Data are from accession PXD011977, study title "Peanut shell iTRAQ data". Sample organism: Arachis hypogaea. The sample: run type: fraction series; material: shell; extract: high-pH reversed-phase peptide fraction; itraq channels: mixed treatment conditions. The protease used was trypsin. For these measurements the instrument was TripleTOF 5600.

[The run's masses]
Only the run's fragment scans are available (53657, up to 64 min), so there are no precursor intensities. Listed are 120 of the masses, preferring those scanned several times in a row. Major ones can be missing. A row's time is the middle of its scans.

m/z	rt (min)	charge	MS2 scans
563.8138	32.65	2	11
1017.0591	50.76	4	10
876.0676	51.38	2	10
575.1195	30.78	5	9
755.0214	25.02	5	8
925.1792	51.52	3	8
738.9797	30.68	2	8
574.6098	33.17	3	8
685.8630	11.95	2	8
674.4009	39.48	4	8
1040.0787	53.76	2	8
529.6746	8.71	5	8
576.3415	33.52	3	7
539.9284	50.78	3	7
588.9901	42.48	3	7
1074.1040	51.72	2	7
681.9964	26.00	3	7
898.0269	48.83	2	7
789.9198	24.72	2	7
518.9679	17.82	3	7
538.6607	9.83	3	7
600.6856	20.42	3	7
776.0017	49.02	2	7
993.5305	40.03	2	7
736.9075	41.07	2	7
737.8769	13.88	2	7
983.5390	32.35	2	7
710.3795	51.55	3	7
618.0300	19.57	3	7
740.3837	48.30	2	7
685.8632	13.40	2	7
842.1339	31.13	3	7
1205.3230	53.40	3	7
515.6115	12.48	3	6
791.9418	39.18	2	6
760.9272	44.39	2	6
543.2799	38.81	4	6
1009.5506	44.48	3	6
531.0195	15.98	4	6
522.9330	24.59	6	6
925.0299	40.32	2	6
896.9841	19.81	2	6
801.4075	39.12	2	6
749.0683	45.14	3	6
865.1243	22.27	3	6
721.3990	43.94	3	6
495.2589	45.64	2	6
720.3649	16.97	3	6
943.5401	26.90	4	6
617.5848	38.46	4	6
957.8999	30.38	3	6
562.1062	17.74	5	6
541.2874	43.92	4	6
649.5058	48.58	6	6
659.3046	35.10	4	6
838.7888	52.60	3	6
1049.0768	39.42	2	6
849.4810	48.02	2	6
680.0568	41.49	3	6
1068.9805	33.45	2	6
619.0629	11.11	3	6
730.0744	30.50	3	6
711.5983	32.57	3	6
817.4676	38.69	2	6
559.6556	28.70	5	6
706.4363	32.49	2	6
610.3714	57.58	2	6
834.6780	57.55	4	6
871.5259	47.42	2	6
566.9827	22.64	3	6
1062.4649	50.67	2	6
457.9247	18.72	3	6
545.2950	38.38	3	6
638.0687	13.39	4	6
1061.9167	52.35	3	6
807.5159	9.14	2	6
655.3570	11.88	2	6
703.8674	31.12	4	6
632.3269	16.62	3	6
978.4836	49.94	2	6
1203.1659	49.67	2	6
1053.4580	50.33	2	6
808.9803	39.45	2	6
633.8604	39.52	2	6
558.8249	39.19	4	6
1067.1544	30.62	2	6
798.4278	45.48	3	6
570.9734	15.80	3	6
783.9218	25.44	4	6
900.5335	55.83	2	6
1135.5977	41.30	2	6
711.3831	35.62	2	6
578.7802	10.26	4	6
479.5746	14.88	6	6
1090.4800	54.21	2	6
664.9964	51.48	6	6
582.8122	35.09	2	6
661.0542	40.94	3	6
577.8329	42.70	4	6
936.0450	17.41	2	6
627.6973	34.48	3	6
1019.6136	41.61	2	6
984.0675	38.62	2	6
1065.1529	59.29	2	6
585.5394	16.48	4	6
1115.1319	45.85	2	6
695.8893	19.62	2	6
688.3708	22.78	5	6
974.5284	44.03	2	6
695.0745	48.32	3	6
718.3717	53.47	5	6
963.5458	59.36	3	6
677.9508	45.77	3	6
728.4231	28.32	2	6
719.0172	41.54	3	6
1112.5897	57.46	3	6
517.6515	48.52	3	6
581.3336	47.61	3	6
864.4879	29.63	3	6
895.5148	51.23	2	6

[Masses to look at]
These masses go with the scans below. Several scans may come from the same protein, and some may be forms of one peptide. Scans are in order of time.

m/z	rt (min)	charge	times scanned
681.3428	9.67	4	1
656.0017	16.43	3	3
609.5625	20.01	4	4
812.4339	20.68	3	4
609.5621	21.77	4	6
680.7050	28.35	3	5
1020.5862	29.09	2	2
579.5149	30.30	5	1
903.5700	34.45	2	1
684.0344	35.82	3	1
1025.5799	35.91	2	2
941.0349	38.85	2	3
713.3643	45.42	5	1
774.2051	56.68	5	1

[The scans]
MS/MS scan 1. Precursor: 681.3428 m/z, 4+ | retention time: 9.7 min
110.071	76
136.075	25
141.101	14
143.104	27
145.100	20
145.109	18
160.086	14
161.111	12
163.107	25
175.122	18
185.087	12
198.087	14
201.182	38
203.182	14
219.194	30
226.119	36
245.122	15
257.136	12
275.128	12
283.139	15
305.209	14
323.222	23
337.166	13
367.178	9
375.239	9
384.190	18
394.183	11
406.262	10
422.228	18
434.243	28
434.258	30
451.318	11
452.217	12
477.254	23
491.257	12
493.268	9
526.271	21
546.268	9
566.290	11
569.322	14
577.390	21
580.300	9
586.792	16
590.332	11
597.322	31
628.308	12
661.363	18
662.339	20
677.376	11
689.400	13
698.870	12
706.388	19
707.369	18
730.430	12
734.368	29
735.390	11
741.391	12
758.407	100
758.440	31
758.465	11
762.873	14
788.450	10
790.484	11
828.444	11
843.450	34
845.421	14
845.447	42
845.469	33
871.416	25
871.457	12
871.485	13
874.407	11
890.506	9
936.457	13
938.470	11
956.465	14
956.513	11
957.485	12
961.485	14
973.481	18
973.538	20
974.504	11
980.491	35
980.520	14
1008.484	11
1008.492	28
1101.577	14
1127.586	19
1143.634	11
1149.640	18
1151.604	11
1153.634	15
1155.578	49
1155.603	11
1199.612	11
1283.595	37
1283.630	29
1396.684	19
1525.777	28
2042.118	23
Rank 1: [iTRAQ8plex]-EYHHHFQLQPQQSPANTLSR
Conf.: 99%
Explained peaks:
* 110.071 = imm H
* 136.075 = imm Y
* 175.122 = y1
* 245.122 = y2-NH3
* 375.239 = y3
* 384.190 = int(QSPA)
* 406.262 = a1
* 434.258 = b1
* 569.322 = a2
* 590.332 = y5
* 597.322 = b2
* 661.363 = y6
* 698.870 = b8++
* 706.388 = a3
* 734.368 = b3
* 741.391 = y7-NH3
* 758.407 = y7
* 762.873 = b9++
* 843.450 = a4
* 845.447 = y8
* 871.457 = b4
* 956.465 = y9-NH3
* 1008.492 = b5
* 1101.577 = y10
* 1155.578 = b6
* 1283.630 = b7
* 1396.684 = b8

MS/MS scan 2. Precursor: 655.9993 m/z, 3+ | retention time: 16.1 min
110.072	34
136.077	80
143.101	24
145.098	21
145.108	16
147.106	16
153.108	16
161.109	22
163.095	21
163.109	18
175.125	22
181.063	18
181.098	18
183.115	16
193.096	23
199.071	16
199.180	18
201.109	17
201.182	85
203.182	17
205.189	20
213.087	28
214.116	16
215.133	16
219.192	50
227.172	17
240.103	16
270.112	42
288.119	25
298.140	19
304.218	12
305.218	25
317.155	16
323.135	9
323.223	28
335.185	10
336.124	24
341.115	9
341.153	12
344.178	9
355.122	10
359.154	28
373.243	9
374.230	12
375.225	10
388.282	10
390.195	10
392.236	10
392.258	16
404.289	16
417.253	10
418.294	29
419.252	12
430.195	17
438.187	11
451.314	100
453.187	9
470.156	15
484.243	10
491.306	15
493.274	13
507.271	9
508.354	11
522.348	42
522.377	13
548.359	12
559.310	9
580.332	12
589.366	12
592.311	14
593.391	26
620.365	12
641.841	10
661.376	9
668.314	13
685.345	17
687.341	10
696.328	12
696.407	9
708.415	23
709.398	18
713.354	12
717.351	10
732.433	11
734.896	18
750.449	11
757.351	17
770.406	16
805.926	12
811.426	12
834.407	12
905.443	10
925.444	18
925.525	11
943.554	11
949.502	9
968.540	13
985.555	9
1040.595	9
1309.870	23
Rank 1: LLEQDNPDLGYDAAK[iTRAQ8plex]
Conf.: 99%
Explained peaks:
* 136.077 = imm Y
* 199.180 = a2
* 227.172 = b2
* 451.314 = y1
* 522.348 = y2
* 593.391 = y3
* 685.345 = a6
* 696.328 = b6-NH3
* 708.415 = y4
* 713.354 = b6
* 925.444 = b8

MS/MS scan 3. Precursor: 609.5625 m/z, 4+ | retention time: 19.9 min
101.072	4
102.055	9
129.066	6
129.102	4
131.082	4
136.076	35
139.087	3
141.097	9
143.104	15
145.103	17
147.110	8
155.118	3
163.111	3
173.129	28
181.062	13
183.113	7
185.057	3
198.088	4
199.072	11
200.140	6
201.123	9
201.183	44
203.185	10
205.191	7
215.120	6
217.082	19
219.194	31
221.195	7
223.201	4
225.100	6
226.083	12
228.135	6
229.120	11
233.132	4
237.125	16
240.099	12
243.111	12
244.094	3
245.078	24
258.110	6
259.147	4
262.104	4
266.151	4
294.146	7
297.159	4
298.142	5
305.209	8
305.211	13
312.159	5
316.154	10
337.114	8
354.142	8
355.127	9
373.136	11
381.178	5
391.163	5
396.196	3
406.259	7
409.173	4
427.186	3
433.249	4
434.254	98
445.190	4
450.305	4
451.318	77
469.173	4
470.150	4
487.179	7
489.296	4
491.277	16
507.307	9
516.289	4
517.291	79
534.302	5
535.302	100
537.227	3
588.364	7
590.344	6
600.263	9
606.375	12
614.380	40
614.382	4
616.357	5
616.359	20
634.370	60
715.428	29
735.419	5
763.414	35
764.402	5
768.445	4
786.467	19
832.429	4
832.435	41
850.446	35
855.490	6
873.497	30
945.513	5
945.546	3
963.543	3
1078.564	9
Rank 1: [iTRAQ8plex]-ETVESIDEQNLSATYK[iTRAQ8plex]
Conf.: 99%
Explained peaks:
* 101.072 = imm Q
* 102.055 = imm E
* 136.076 = imm Y
* 173.129 = int(TV-CO)
* 183.113 = int(TV-H2O)
* 199.072 = int(ES-H2O)
* 200.140 = int(NL-CO)
* 201.123 = int(TV)
* 217.082 = int(ES)
* 228.135 = int(NL)
* 229.120 = int(VE)
* 240.099 = int(EQ-H2O)
* 243.111 = int(QN)
* 245.078 = int(DE)
* 258.110 = int(EQ)
* 305.211 = tag ion
* 355.127 = int(DEQ-H2O)
* 373.136 = int(DEQ)
* 406.259 = a1
* 434.254 = b1
* 445.190 = int(ESID)
* 451.318 = y1
* 487.179 = int(DEQN)
* 507.307 = a2
* 517.291 = b2-H2O
* 535.302 = b2
* 606.375 = a3
* 614.382 = y2
* 616.359 = b3-H2O
* 634.370 = b3
* 715.428 = y3
* 735.419 = a4
* 763.414 = b4
* 786.467 = y4
* 832.435 = b5-H2O
* 850.446 = b5
* 855.490 = y5-H2O
* 873.497 = y5
* 945.513 = b6-H2O
* 1078.564 = b7

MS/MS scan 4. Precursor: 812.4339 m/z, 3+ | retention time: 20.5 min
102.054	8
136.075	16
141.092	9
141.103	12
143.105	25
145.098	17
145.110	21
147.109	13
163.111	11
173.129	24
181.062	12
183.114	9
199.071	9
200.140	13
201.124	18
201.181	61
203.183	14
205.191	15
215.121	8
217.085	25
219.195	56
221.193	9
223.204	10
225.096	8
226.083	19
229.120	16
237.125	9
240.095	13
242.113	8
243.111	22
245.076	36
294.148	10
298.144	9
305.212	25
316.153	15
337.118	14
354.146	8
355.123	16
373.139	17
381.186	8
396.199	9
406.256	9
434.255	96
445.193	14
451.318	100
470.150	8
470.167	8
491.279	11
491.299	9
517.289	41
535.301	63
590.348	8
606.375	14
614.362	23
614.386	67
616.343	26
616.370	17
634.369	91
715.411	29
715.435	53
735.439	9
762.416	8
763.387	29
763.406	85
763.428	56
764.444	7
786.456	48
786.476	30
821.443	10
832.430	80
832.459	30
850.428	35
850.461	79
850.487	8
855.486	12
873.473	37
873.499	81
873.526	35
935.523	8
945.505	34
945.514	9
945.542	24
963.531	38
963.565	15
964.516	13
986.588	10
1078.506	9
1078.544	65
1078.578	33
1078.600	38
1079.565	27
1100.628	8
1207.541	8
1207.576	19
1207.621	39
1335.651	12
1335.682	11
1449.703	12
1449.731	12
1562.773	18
The same neutral mass as scan 3, at another charge. Shared peaks include scan 3's b4, b5, b7, y1, y2, y3, y4 and y5.
Rank 1: [iTRAQ8plex]-ETVESIDEQNLSATYK[iTRAQ8plex]
Conf.: 99%
Explained peaks:
* 102.054 = imm E
* 136.075 = imm Y
* 173.129 = int(TV-CO)
* 183.114 = int(TV-H2O)
* 201.124 = int(TV)
* 229.120 = int(VE)
* 245.076 = int(DE)
* 305.212 = tag ion
* 316.153 = int(VES)
* 355.123 = int(DEQ-H2O)
* 373.139 = int(DEQ)
* 406.256 = a1
* 434.255 = b1
* 445.193 = int(ESID)
* 451.318 = y1
* 517.289 = b2-H2O
* 535.301 = b2
* 606.375 = a3
* 614.386 = y2
* 616.370 = b3-H2O
* 634.369 = b3
* 715.435 = y3
* 763.406 = b4
* 786.476 = y4
* 832.430 = b5-H2O
* 850.461 = b5
* 855.486 = y5-H2O
* 873.499 = y5
* 945.514 = b6-H2O
* 963.531 = b6
* 986.588 = y6
* 1078.544 = b7
* 1100.628 = y7
* 1207.621 = b8
* 1335.651 = b9
* 1449.703 = b10
* 1562.773 = b11

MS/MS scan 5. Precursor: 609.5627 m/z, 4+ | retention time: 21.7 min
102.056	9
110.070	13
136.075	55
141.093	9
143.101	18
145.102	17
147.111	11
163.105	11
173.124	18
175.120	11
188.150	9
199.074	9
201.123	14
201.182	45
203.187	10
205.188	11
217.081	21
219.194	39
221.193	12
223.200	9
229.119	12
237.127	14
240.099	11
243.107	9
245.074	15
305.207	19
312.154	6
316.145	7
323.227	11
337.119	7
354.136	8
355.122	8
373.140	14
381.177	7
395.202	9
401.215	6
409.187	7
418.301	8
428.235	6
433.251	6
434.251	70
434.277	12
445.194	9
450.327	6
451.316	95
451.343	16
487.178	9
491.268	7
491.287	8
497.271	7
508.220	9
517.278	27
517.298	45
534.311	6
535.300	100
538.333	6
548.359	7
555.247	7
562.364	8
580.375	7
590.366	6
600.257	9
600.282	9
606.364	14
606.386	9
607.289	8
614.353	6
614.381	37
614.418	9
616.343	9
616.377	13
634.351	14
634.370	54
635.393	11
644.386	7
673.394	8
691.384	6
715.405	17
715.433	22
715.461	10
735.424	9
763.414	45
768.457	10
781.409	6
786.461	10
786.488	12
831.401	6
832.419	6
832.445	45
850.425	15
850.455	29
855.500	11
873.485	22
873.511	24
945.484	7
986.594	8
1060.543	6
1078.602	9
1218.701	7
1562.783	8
The same precursor as scan 3, but 2 min later. The peaks in common include scan 3's b3, b4, b5, y1, y2, y3, y4 and y5.
Rank 1: [iTRAQ8plex]-ETVESIDEQNLSATYK[iTRAQ8plex]
Conf.: 99%
Explained peaks:
* 102.056 = imm E
* 136.075 = imm Y
* 201.123 = int(TV)
* 217.081 = int(ES)
* 229.119 = int(VE)
* 243.107 = int(QN)
* 245.074 = int(DE)
* 434.251 = b1
* 445.194 = int(ESID)
* 451.316 = y1
* 487.178 = int(DEQN)
* 517.298 = b2-H2O
* 535.300 = b2
* 606.386 = a3
* 614.381 = y2
* 634.370 = b3
* 715.433 = y3
* 763.414 = b4
* 768.457 = y4-H2O
* 786.461 = y4
* 832.445 = b5-H2O
* 850.455 = b5
* 855.500 = y5-H2O
* 873.511 = y5
* 986.594 = y6
* 1060.543 = b7-H2O
* 1562.783 = b11

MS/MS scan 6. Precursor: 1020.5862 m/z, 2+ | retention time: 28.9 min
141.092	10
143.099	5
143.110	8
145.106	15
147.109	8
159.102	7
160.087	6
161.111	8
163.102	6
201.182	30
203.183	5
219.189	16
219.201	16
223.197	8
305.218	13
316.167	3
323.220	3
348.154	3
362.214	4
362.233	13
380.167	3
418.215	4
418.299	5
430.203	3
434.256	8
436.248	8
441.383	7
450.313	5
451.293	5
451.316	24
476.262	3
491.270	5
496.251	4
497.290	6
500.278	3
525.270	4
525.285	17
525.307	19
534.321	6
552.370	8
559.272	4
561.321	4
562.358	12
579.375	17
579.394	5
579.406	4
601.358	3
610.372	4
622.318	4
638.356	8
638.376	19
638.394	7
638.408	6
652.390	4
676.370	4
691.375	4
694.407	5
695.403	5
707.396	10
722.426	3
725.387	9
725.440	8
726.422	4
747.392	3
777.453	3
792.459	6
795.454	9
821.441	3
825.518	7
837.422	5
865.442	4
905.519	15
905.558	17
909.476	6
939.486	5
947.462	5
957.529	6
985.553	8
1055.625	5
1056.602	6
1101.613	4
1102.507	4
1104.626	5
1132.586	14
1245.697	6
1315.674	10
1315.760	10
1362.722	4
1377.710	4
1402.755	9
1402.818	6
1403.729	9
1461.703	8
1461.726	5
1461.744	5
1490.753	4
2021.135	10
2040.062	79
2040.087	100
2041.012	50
Rank 1: [iTRAQ8plex]-GYISPYFITDQK[iTRAQ8plex]
Conf.: 99%
Explained peaks:
* 362.233 = b1
* 451.316 = y1
* 525.307 = b2
* 562.358 = y2-NH3
* 579.375 = y2
* 638.376 = b3
* 694.407 = y3
* 707.396 = b4-H2O
* 777.453 = y4-H2O
* 795.454 = y4
* 1132.586 = b7
* 1245.697 = b8
* 1402.755 = y9
* 1461.744 = b10

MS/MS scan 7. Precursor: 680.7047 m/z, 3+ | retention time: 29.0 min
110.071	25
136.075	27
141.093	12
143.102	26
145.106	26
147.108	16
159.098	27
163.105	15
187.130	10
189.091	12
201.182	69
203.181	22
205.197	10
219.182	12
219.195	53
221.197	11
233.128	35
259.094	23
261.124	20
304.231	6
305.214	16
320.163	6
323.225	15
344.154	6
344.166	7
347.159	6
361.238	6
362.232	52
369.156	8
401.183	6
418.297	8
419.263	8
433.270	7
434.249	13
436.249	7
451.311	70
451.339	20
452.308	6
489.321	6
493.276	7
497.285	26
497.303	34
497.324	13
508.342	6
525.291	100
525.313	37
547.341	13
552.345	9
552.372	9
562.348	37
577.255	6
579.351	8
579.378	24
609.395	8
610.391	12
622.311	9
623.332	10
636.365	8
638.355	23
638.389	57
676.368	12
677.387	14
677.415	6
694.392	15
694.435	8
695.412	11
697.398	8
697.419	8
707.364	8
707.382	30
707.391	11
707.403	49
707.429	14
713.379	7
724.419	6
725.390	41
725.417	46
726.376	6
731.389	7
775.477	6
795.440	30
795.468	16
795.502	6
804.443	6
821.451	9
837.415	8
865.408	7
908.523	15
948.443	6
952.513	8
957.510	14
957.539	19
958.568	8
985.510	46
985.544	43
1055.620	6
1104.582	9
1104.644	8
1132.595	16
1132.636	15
The same neutral mass as scan 6, in a different charge state and at about the same time. The peaks in common include scan 6's b1, b3, b7, y1, y2, y3 and y4.
Rank 1: [iTRAQ8plex]-GYISPYFITDQK[iTRAQ8plex]
Conf.: 99%
Explained peaks:
* 136.075 = imm Y
* 305.214 = tag ion
* 362.232 = b1
* 451.311 = y1
* 497.303 = a2
* 525.291 = b2
* 562.348 = y2-NH3
* 579.378 = y2
* 610.391 = a3
* 638.389 = b3
* 677.387 = y3-NH3
* 694.392 = y3
* 697.419 = a4
* 707.403 = b4-H2O
* 725.417 = b4
* 795.440 = y4
* 804.443 = b5-H2O
* 908.523 = y5
* 985.544 = b6
* 1055.620 = y6
* 1132.595 = b7

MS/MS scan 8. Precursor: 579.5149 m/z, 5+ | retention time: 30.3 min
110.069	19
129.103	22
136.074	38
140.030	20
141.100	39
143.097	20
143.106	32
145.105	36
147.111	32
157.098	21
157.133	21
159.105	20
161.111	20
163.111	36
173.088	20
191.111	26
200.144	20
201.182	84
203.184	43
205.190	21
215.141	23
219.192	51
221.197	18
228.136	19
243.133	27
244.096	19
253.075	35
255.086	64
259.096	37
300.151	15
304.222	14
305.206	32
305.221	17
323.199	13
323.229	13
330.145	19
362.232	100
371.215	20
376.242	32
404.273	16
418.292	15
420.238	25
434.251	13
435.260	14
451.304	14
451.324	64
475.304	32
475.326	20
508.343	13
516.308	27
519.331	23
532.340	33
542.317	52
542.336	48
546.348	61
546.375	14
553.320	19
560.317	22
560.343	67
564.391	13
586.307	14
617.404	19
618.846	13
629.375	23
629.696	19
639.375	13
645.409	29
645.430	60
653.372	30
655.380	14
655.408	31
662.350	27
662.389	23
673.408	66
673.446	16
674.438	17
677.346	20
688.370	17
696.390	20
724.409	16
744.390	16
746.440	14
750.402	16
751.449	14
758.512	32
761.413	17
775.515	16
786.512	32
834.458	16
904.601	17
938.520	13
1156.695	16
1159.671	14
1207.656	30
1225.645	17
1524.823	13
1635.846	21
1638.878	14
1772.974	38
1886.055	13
Rank 1: unknown

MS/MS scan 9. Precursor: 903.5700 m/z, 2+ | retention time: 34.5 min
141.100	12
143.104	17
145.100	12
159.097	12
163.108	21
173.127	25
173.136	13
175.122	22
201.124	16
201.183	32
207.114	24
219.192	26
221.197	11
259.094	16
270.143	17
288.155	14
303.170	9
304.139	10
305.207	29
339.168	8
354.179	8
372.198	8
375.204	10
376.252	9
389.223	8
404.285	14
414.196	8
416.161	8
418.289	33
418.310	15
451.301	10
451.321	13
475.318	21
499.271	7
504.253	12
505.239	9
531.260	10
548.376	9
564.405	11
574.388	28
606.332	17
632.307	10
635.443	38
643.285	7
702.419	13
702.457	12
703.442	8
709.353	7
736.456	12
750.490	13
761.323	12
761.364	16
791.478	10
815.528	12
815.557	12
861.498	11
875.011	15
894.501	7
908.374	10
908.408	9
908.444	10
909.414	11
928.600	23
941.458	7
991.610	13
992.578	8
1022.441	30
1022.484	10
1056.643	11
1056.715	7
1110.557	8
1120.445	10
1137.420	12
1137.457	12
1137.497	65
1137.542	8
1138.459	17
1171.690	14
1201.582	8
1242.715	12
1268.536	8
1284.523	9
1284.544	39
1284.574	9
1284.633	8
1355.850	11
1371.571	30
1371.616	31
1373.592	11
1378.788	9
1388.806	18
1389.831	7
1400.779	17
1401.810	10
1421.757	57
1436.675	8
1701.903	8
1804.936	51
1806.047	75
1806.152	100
Rank 1: [iTRAQ8plex]-IGVQIIQN[Deamidated]ALK[iTRAQ8plex]
Conf.: 90%
Explained peaks:
* 418.289 = b1
* 451.321 = y1
* 475.318 = b2
* 564.405 = y2
* 574.388 = b3
* 635.443 = y3
* 702.457 = b4
* 815.528 = b5
* 861.498 = y5-NH3
* 928.600 = b6
* 991.610 = y6
* 1171.690 = b8
* 1242.715 = b9

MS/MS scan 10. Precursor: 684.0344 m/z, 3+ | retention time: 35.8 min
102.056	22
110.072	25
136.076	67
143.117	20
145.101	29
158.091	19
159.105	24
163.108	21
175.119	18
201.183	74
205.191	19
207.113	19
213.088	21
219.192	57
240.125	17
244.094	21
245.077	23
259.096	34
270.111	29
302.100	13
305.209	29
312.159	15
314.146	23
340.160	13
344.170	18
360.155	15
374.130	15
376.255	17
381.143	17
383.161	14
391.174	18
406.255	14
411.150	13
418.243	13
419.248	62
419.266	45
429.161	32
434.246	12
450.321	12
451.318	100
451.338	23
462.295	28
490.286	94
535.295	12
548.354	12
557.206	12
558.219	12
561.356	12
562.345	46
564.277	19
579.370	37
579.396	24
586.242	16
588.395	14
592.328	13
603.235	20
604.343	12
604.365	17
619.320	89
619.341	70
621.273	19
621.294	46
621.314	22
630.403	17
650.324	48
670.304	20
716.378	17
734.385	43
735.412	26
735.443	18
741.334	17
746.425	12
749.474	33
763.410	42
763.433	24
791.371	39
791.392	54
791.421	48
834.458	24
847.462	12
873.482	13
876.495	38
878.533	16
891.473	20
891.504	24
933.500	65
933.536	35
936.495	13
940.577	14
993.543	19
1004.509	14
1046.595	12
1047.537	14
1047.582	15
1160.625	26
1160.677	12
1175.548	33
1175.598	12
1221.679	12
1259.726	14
Rank 1: [iTRAQ8plex]-TEDLLGLNVGLGSSGTGR
Conf.: 99%
Explained peaks:
* 102.056 = imm E
* 158.091 = y1-NH3
* 175.119 = y1
* 305.209 = tag ion
* 406.255 = b1
* 535.295 = b2
* 564.277 = y6
* 621.294 = y7
* 650.324 = b3
* 716.378 = y8-H2O
* 734.385 = y8
* 735.412 = a4
* 763.410 = b4
* 791.392 = y9
* 876.495 = b5
* 933.536 = b6
* 1004.509 = y11
* 1046.595 = b7
* 1160.625 = b8
* 1259.726 = b9

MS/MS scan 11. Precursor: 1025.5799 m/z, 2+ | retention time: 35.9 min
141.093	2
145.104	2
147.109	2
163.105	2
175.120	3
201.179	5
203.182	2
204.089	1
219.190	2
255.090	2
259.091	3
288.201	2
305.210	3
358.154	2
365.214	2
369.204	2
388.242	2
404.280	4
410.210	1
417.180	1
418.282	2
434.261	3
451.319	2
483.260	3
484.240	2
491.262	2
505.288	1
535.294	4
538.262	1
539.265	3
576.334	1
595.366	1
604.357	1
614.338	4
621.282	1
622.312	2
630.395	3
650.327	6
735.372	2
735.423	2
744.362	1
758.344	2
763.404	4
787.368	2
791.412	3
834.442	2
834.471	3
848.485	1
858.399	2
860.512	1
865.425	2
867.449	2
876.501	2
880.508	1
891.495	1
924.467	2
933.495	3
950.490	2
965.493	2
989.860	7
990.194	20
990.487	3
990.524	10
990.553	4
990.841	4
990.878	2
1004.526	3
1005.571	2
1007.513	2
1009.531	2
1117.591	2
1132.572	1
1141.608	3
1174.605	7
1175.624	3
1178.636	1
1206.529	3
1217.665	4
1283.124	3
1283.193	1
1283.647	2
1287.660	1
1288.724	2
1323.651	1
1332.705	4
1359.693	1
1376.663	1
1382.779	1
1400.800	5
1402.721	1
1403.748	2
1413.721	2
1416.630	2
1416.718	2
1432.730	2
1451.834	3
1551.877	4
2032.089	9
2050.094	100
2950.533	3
The same neutral mass as scan 10, in a different charge state and at about the same time. Shared peaks include scan 10's b2, b3, b4, b5, y1 and y11.
Rank 1: [iTRAQ8plex]-TEDLLGLNVGLGSSGTGR
Conf.: 90%
Explained peaks:
* 175.120 = y1
* 535.294 = b2
* 650.327 = b3
* 735.423 = a4
* 763.404 = b4
* 791.412 = y9
* 876.501 = b5
* 1004.526 = y11
* 1117.591 = y12
* 1174.605 = y13
* 1382.779 = y15-H2O
* 1400.800 = y15
* 2050.094 = precursor

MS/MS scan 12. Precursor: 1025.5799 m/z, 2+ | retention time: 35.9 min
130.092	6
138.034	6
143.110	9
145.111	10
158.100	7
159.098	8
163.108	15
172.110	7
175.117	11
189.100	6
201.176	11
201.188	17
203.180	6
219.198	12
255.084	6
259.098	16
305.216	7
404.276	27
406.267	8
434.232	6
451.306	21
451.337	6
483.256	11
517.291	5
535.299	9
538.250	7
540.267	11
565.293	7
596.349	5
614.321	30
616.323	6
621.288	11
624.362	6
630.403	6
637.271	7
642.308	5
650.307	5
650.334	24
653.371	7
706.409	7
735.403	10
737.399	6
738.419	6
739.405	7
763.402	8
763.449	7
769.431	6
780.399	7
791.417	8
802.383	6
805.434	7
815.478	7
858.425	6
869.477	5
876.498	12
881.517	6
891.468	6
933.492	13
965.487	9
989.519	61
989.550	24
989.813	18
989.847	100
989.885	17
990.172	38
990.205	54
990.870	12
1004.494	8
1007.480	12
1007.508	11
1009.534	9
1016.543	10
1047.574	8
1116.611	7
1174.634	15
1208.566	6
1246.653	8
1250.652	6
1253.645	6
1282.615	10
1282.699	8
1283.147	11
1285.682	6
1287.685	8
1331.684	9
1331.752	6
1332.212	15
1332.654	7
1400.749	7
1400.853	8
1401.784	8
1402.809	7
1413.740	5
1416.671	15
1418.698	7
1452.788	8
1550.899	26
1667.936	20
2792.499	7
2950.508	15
Same precursor as scan 11 and at about the same time. Shared peaks include that scan's b2, b3, b4, b5 and y1.
Rank 1: [iTRAQ8plex]-TEDLLGLNVGLGSSGTGR
Conf.: 90%
Explained peaks:
* 175.117 = y1
* 406.267 = b1
* 517.291 = b2-H2O
* 535.299 = b2
* 621.288 = y7
* 650.334 = b3
* 763.402 = b4
* 876.498 = b5
* 1004.494 = y11
* 1016.543 = precursor-H2O++
* 1174.634 = y13
* 1287.685 = y14
* 1400.749 = y15

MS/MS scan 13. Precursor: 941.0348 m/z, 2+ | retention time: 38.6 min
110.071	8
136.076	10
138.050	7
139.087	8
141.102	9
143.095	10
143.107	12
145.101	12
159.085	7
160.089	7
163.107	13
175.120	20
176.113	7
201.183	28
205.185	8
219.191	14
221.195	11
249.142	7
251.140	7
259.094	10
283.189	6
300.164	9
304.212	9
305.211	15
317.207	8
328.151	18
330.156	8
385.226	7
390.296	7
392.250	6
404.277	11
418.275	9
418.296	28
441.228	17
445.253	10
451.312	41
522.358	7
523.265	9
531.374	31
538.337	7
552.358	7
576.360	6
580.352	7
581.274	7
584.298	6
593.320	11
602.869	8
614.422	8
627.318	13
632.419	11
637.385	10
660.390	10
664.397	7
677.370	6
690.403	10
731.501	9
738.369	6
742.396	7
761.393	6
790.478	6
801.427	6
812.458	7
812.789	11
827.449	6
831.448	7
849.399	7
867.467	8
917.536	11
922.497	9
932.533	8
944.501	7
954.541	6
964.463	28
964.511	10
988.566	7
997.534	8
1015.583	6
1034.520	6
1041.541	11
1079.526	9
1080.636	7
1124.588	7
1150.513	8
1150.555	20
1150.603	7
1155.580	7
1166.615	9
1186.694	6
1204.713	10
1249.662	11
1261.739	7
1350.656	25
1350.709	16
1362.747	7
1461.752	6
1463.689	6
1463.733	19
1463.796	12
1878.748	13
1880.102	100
Rank 1: [iTRAQ8plex]-LLTVADYNLEAAQR
Conf.: 99%
Explained peaks:
* 136.076 = imm Y
* 175.120 = y1
* 305.211 = tag ion
* 390.296 = a1
* 418.296 = b1
* 445.253 = y4
* 531.374 = b2
* 614.422 = b3-H2O
* 632.419 = b3
* 731.501 = b4
* 801.427 = y7
* 1079.526 = y9
* 1080.636 = b7
* 1150.555 = y10
* 1350.656 = y12
* 1463.733 = y13

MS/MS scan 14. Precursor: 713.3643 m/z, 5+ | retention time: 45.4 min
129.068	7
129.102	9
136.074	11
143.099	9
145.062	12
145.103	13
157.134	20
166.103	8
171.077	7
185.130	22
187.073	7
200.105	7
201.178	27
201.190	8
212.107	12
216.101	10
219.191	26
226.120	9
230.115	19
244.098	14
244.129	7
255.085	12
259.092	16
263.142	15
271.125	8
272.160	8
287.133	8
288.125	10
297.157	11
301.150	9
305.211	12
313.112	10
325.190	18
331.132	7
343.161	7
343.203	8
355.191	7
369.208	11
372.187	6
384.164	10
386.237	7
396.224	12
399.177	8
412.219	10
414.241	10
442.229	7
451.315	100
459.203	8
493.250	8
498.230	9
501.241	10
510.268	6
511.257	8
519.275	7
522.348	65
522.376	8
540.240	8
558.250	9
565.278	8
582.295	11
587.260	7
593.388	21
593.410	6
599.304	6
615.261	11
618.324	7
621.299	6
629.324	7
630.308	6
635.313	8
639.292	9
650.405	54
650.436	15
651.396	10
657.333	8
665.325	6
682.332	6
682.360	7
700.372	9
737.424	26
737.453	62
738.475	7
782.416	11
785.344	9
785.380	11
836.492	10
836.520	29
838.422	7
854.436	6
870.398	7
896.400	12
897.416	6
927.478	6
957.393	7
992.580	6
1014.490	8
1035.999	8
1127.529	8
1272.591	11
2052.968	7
Rank 1: LASAAANTVTDAAEAVGHAGYEVGADASGVVSGAAK[iTRAQ8plex]
Conf.: 90%
Explained peaks:
* 136.074 = imm Y
* 157.134 = a2
* 185.130 = b2
* 200.105 = int(GAA)
* 216.101 = int(ASG)
* 226.120 = int(SGV-H2O)
* 230.115 = int(ASA)
* 244.129 = int(SGV)
* 272.160 = b3
* 301.150 = int(ASAA)
* 325.190 = b4-H2O
* 343.161 = int(AAEA)
* 343.203 = b4
* 396.224 = b5-H2O
* 414.241 = b5
* 451.315 = y1
* 522.348 = y2
* 582.295 = b7-NH3
* 593.388 = y3
* 599.304 = b7
* 650.405 = y4
* 682.360 = b8-H2O
* 700.372 = b8
* 737.453 = y5
* 782.416 = b9-NH3
* 836.520 = y6
* 1035.999 = b22++
* 2052.968 = b22-H2O

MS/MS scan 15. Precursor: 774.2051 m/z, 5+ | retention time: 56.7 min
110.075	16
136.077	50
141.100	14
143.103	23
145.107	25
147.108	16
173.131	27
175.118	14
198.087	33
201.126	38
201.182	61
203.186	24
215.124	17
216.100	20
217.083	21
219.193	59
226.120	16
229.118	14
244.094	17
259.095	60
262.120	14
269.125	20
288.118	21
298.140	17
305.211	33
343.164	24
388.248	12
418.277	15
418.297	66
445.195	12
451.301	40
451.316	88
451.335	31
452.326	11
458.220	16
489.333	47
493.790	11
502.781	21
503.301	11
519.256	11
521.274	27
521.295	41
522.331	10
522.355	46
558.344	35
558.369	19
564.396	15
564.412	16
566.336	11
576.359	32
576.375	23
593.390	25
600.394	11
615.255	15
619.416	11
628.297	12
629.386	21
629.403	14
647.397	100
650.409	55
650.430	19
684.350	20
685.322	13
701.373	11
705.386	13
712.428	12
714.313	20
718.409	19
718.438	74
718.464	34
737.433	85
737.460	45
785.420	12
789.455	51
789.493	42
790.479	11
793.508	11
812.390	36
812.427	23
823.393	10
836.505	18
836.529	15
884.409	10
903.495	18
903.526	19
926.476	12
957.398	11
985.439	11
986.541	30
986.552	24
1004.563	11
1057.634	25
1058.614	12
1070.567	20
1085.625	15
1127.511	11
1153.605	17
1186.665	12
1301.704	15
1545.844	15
Against scan 14, the neutral mass is about 304.20 Da heavier. The peaks in common include scan 14's y1, y2, y3, y4 and y6. Moved by the same mass: that scan's b2 to 489.333, b3 to 576.359, b4 to 647.397, b5 to 718.438, b7 to 903.526.
Rank 1: [iTRAQ8plex]-LASAAANTVTDAAEAVGHAGYEVGADASGVVSGAAK[iTRAQ8plex]
Conf.: 90%
Explained peaks:
* 136.077 = imm Y
* 244.094 = int(GAD)
* 288.118 = int(TDA)
* 305.211 = tag ion
* 418.297 = b1
* 451.316 = y1
* 489.333 = b2
* 522.355 = y2
* 576.359 = b3
* 593.390 = y3
* 629.386 = b4-H2O
* 647.397 = b4
* 650.409 = y4
* 718.438 = b5
* 737.433 = y5
* 836.505 = y6
* 903.526 = b7
* 986.552 = b8-H2O
* 1004.563 = b8
* 1085.625 = b9-H2O
* 1186.665 = b10-H2O
* 1301.704 = b11-H2O

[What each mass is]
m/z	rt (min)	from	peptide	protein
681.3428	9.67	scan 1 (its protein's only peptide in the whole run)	[iTRAQ8plex]-EYHHHFQLQPQQSPANTLSR	ALOG domain-containing protein (A0A445DZQ8) (rests on one peptide)
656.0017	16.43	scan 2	LLEQDNPDLGYDAAK[iTRAQ8plex]	Chaperonin CPN60-2 (A0A444XRR8)
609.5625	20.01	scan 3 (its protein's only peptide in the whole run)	[iTRAQ8plex]-ETVESIDEQNLSATYK[iTRAQ8plex]	Bet v I/Major latex protein domain-containing protein (A0A444XZU4) (rests on one peptide)
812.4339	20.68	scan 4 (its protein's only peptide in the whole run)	[iTRAQ8plex]-ETVESIDEQNLSATYK[iTRAQ8plex]	Bet v I/Major latex protein domain-containing protein (A0A444XZU4) (rests on one peptide)
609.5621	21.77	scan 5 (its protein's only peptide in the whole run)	[iTRAQ8plex]-ETVESIDEQNLSATYK[iTRAQ8plex]	Bet v I/Major latex protein domain-containing protein (A0A444XZU4) (rests on one peptide)
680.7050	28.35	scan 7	[iTRAQ8plex]-GYISPYFITDQK[iTRAQ8plex]	Chaperonin CPN60-like 2 (A0A445BNZ5)
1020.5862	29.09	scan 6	[iTRAQ8plex]-GYISPYFITDQK[iTRAQ8plex]	Chaperonin CPN60-like 2 (A0A445BNZ5)
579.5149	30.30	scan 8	unlabelled	-
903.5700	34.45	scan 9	[iTRAQ8plex]-IGVQIIQN[Deamidated]ALK[iTRAQ8plex]	Chaperonin CPN60-2 (A0A444XRR8)
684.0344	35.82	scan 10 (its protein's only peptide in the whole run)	[iTRAQ8plex]-TEDLLGLNVGLGSSGTGR	Quinolinate synthase, chloroplastic (A0A445EQT2) (rests on one peptide)
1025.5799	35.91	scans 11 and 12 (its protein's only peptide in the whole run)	[iTRAQ8plex]-TEDLLGLNVGLGSSGTGR	Quinolinate synthase, chloroplastic (A0A445EQT2) (rests on one peptide)
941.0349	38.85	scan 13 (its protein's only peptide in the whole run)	[iTRAQ8plex]-LLTVADYNLEAAQR	Clp ATPase C-terminal domain-containing protein (A0A445BSD6) (rests on one peptide)
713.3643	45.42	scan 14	LASAAANTVTDAAEAVGHAGYEVGADASGVVSGAAK[iTRAQ8plex]	Uncharacterized protein (A0A6B9VBK0)
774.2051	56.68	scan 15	[iTRAQ8plex]-LASAAANTVTDAAEAVGHAGYEVGADASGVVSGAAK[iTRAQ8plex]	Uncharacterized protein (A0A6B9VBK0)

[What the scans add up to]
- Scans 2 and 9: 2 peptides of Chaperonin CPN60-2 (Ahy_B09g098393, A0A444XRR8). These scans cover residues 469-479 and 500-514 of its 580 residues.